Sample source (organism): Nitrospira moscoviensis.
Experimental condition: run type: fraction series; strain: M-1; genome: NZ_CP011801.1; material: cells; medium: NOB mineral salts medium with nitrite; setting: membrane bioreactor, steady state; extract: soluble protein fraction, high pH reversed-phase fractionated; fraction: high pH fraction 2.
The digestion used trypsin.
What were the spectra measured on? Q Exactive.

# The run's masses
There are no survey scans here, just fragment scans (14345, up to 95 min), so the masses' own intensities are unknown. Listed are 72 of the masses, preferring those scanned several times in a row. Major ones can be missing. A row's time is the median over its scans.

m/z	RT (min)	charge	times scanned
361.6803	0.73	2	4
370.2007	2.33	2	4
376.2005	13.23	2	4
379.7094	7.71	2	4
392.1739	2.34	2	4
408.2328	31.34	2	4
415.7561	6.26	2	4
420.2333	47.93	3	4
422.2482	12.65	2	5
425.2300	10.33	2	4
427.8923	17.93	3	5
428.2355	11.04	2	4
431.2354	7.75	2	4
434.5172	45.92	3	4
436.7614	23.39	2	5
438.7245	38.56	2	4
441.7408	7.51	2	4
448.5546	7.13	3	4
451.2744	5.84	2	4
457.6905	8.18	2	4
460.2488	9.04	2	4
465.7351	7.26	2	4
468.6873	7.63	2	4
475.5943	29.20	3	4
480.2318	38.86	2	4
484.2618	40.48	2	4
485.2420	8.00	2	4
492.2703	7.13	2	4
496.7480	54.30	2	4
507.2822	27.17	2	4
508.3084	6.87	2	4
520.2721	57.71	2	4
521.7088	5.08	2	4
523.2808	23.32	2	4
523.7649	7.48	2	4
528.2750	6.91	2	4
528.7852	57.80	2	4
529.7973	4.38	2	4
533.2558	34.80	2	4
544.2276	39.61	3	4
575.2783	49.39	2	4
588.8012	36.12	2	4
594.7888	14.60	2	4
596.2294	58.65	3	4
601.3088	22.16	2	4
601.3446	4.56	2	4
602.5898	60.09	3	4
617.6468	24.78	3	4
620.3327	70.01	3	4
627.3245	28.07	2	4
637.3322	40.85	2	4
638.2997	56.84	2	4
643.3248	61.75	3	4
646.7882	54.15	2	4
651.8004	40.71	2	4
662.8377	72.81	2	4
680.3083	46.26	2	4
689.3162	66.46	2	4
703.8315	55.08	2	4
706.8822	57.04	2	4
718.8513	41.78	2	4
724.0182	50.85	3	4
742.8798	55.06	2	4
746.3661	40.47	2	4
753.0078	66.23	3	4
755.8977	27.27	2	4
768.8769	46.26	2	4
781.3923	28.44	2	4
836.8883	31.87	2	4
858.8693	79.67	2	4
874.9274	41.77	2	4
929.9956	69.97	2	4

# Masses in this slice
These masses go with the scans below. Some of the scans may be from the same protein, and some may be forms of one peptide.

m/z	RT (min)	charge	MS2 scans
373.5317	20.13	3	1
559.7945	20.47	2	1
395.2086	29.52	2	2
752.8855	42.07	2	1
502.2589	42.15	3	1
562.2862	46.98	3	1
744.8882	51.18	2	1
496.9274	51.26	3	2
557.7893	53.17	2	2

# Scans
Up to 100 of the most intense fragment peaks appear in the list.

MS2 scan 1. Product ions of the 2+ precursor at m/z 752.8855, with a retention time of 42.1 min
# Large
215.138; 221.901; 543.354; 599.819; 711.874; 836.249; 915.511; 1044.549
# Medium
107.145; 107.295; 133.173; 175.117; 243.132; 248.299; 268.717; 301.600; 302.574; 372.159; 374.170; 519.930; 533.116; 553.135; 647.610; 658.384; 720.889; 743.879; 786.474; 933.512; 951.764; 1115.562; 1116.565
Fragment annotation: 175.117 y1 +R | 543.354 y5 | 658.384 y6 +D | 786.474 y7 +K | 915.511 y8 +E | 1044.549 y9 +E | 243.132 b2 +EL | 372.159 b3-H2O | 215.138 a2 | 743.879 precursor-H2O(2+)
Likeliest peptide: ELM[+15.9949]AEEKDVVGLR
Certainty: 99%
From: Iron-sulfur cluster insertion protein ErpA 2 (erpA, A0A0K2GHP6)

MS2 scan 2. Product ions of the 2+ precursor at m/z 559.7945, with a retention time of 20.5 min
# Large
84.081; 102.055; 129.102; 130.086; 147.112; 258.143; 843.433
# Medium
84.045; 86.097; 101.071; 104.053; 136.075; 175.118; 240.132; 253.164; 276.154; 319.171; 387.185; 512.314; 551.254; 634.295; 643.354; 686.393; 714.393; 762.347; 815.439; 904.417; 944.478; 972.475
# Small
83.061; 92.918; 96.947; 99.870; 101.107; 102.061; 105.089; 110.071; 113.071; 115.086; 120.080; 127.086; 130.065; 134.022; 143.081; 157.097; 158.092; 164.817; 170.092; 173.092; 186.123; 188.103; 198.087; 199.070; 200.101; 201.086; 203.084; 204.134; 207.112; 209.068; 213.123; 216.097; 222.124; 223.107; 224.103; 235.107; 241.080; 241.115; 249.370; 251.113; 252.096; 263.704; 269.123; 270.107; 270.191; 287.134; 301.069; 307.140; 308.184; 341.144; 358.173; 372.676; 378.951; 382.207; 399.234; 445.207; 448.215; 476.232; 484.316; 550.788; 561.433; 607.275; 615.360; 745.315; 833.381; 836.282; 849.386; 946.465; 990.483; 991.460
Fragment annotation: 147.112 y1 +K | 276.154 y2 +E | 476.232 y4 +AE | 607.275 y5 +M | 270.191 b2 +IR | 399.234 b3 +E | 512.314 b4 +L | 643.354 b5 +M | 714.393 b6 +A | 843.433 b7 +E | 972.475 b8 +E | 129.102 y1-H2O | 130.086 y1-NH3 | 258.143 y2-H2O | 387.185 y3-H2O | 253.164 b2-NH3 | 382.207 b3-NH3 | 615.360 a5 | 686.393 a6 | 815.439 a7 | 944.478 a8 | 550.788 precursor-H2O(2+) | 173.092 int AE-CO | 201.086 int AE | 203.084 int MA | 445.207 int ELMA | 84.045 Imm-E-H2O | 84.081 Imm-K-NH3 | 86.097 Imm-L/I | 101.107 Imm-K | 102.055 Imm-E | 104.053 Imm-M
Likeliest peptide: IRELMAEEK
Certainty: 99%
From: Iron-sulfur cluster insertion protein ErpA 2 (erpA, A0A0K2GHP6)

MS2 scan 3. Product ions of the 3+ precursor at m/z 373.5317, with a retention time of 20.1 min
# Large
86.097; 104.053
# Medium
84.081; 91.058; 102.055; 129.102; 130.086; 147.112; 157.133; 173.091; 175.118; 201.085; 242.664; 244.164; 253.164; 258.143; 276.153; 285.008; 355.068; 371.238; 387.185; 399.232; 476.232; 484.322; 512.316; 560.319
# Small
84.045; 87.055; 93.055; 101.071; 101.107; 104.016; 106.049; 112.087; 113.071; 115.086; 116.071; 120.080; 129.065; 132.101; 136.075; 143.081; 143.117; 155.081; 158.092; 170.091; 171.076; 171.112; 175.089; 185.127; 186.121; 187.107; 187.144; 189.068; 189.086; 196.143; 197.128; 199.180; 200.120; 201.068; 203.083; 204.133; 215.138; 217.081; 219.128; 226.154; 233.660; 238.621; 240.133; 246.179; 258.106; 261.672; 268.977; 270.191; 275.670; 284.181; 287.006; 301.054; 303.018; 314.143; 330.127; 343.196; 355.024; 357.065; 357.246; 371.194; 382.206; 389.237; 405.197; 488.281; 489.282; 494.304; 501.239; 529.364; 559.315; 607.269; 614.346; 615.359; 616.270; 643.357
Same neutral mass as scan 2, in a different charge state and at about the same time. Recurring here: that scan's b2, b3, b4, b5, y1, y2, y4 and y5.
Fragment annotation: 147.112 y1 +K | 276.153 y2 +E | 405.197 y3 +E | 476.232 y4 +A | 238.621 y4(2+) | 607.269 y5 +M | 270.191 b2 +IR | 399.232 b3 +E | 200.120 b3(2+) | 512.316 b4 +L | 643.357 b5 +M | 129.102 y1-H2O | 130.086 y1-NH3 | 258.143 y2-H2O | 387.185 y3-H2O | 253.164 b2-NH3 | 382.206 b3-NH3 | 494.304 b4-H2O | 371.238 a3 | 484.322 a4 | 615.359 a5 | 173.091 int AE-CO | 175.089 int MA-CO | 201.085 int AE | 203.083 int MA | 330.127 int AEE | 84.045 Imm-E-H2O | 84.081 Imm-K-NH3 | 86.097 Imm-L/I | 101.107 Imm-K | 102.055 Imm-E | 104.053 Imm-M | 112.087 Imm-R-NH3
Likeliest peptide: IRELMAEEK
Certainty: 99%
From: Iron-sulfur cluster insertion protein ErpA 2 (erpA, A0A0K2GHP6)

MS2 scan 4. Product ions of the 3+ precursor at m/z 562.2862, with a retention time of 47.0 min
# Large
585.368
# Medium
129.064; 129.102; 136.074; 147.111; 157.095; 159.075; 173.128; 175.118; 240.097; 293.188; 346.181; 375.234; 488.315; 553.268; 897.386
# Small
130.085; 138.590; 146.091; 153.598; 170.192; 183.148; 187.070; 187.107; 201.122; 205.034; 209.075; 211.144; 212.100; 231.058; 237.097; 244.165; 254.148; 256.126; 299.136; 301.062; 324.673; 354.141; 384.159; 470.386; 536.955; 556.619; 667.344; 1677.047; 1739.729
Fragment annotation: 175.118 y1 +R | 375.234 y3 +SL | 488.315 y4 +L | 585.368 y5 +P | 293.188 y5(2+) | 240.097 b2-NH3 | 553.268 b5-H2O | 897.386 b8-NH3 | 159.075 int GE-CO | 173.128 int LS-CO | 183.148 int PL-CO | 187.070 int GE | 201.122 int LS | 211.144 int PL | 231.058 int DD
Likeliest peptide: QQGEKIDDADPLSLR
Certainty: 90%
From: Putative Peptidylprolyl isomerase (NITMOv2_4629, A0A0K2GJ80)

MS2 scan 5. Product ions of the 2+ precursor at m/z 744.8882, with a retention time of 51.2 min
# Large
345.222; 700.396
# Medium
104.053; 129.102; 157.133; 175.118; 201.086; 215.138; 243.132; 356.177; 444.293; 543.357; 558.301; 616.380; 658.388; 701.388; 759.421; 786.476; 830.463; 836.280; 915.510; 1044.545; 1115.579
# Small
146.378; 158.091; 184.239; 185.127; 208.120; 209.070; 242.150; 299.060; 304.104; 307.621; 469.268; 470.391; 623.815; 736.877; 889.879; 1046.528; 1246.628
Relative to scan 1, this peptide measures about 15.99 Da lighter. Shared peaks include that scan's b2, y1, y5, y6, y7, y8 and y9.
Fragment annotation: 175.118 y1 +R | 345.222 y3 +GL | 444.293 y4 +V | 543.357 y5 +V | 658.388 y6 +D | 786.476 y7 +K | 915.510 y8 +E | 1044.545 y9 +E | 1115.579 y10 +A | 558.301 y10(2+) | 1246.628 y11 +M | 623.815 y11(2+) | 243.132 b2 +EL | 158.091 y1-NH3 | 215.138 a2 | 201.086 int AE | 104.053 Imm-M
Likeliest peptide: ELMAEEKDVVGLR
Certainty: 99%
From: Iron-sulfur cluster insertion protein ErpA 2 (erpA, A0A0K2GHP6)

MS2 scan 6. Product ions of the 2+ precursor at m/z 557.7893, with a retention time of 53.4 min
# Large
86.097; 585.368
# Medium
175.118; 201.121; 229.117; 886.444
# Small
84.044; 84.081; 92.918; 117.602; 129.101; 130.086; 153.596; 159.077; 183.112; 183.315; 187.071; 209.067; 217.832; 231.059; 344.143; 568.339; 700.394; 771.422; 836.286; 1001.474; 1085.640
Fragment annotation: 175.118 y1 +R | 585.368 y5 | 700.394 y6 +D | 1001.474 y9 +DDA | 229.117 b2 +ID | 344.143 b3 +D | 568.339 y5-NH3 | 201.121 a2 | 159.077 int DA-CO | 187.071 int DA | 231.059 int DD | 86.097 Imm-L/I
Likeliest peptide: IDDADPLSLR
Certainty: 99%
From: Putative Peptidylprolyl isomerase (NITMOv2_4629, A0A0K2GJ80)

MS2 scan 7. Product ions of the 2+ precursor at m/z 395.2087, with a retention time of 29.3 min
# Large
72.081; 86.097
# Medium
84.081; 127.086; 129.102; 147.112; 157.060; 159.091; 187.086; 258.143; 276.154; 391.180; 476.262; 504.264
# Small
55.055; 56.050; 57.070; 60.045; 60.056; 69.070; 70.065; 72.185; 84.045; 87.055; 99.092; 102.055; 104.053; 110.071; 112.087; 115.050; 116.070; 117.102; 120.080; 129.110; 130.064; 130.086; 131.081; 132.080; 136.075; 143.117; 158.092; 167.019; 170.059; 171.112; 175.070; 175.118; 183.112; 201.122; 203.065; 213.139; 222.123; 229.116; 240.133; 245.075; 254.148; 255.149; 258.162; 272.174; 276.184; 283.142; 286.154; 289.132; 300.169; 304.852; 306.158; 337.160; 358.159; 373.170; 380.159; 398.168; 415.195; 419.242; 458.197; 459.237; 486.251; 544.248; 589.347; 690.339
Fragment annotation: no assignments
Likeliest peptide: unknown

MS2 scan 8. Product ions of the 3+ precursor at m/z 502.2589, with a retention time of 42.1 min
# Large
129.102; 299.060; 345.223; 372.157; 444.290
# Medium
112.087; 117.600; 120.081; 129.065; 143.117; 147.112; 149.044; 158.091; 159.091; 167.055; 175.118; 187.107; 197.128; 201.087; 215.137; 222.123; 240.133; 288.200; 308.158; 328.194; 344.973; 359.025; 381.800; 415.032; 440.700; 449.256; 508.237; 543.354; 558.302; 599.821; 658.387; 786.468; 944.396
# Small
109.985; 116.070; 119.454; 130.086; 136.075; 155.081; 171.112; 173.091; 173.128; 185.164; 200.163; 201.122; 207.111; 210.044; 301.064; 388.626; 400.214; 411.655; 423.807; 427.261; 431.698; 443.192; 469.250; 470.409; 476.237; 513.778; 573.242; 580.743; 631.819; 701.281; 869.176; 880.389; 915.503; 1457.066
Same neutral mass as scan 1, at another charge and at about the same time. The peaks in common include that scan's y1, y5 and y6.
Fragment annotation: 175.118 y1 +R | 288.200 y2 +L | 345.223 y3 +G | 444.290 y4 +V | 543.354 y5 +V | 658.387 y6 +D | 558.302 y10(2+) | 631.819 y11(2+) +M[+15.9949] | 158.091 y1-NH3 | 328.194 y3-NH3 | 427.261 y4-NH3 | 449.256 y8-H2O(2+) | 513.778 y9-H2O(2+) | 599.821 y11-CH4SO(2+) | 372.157 b3-H2O | 443.192 b4-H2O | 701.281 b6-H2O | 944.396 b8-H2O | 215.137 a2 | 143.117 int GL-CO | 171.112 int GL | 173.091 int AE-CO | 201.087 int AE | 112.087 Imm-R-NH3
Likeliest peptide: ELM[+15.9949]AEEKDVVGLR
Certainty: 99%
From: Iron-sulfur cluster insertion protein ErpA 2 (erpA, A0A0K2GHP6)

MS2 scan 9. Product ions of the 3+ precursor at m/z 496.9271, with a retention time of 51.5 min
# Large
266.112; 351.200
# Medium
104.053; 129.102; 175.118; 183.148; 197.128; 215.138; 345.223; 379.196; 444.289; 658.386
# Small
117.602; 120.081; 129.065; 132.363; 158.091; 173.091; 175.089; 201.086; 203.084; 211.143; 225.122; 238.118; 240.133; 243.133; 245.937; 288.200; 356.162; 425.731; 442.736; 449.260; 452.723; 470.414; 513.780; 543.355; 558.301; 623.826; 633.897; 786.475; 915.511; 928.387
The same neutral mass as scan 5, in a different charge state and at about the same time. Recurring here: that scan's y3, y4, y5, y6, y7, y8, y10(2+) and y11(2+).
Fragment annotation: 175.118 y1 +R | 288.200 y2 +L | 345.223 y3 +G | 444.289 y4 +V | 543.355 y5 +V | 658.386 y6 +D | 786.475 y7 +K | 915.511 y8 +E | 558.301 y10(2+) +AE | 623.826 y11(2+) +M | 243.133 b2 +EL | 158.091 y1-NH3 | 449.260 y8-H2O(2+) | 513.780 y9-H2O(2+) | 225.122 b2-H2O | 356.162 b3-H2O | 928.387 b8-H2O | 215.138 a2 | 104.053 Imm-M
Likeliest peptide: ELMAEEKDVVGLR
Certainty: 99%
From: Iron-sulfur cluster insertion protein ErpA 2 (erpA, A0A0K2GHP6)

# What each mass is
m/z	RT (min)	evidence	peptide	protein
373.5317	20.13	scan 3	IRELMAEEK	erpA
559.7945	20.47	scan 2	IRELMAEEK	erpA
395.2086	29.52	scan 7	unlabelled	-
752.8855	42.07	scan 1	ELM[+15.9949]AEEKDVVGLR	erpA
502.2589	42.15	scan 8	ELM[+15.9949]AEEKDVVGLR	erpA
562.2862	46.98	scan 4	QQGEKIDDADPLSLR	Putative Peptidylprolyl isomerase (A0A0K2GJ80)
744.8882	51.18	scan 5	ELMAEEKDVVGLR	erpA
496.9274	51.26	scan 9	ELMAEEKDVVGLR	erpA
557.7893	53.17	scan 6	IDDADPLSLR	Putative Peptidylprolyl isomerase (A0A0K2GJ80)

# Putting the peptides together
- Scans 1, 2, 3, 5, 8 and 9: 2 peptides of Iron-sulfur cluster insertion protein ErpA 2 (erpA, A0A0K2GHP6). These scans cover residues 12-26 of its 106 residues.
- Scans 4 and 6: 2 peptides of Putative Peptidylprolyl isomerase (NITMOv2_4629, A0A0K2GJ80). These scans cover residues 126-140 of its 325 residues.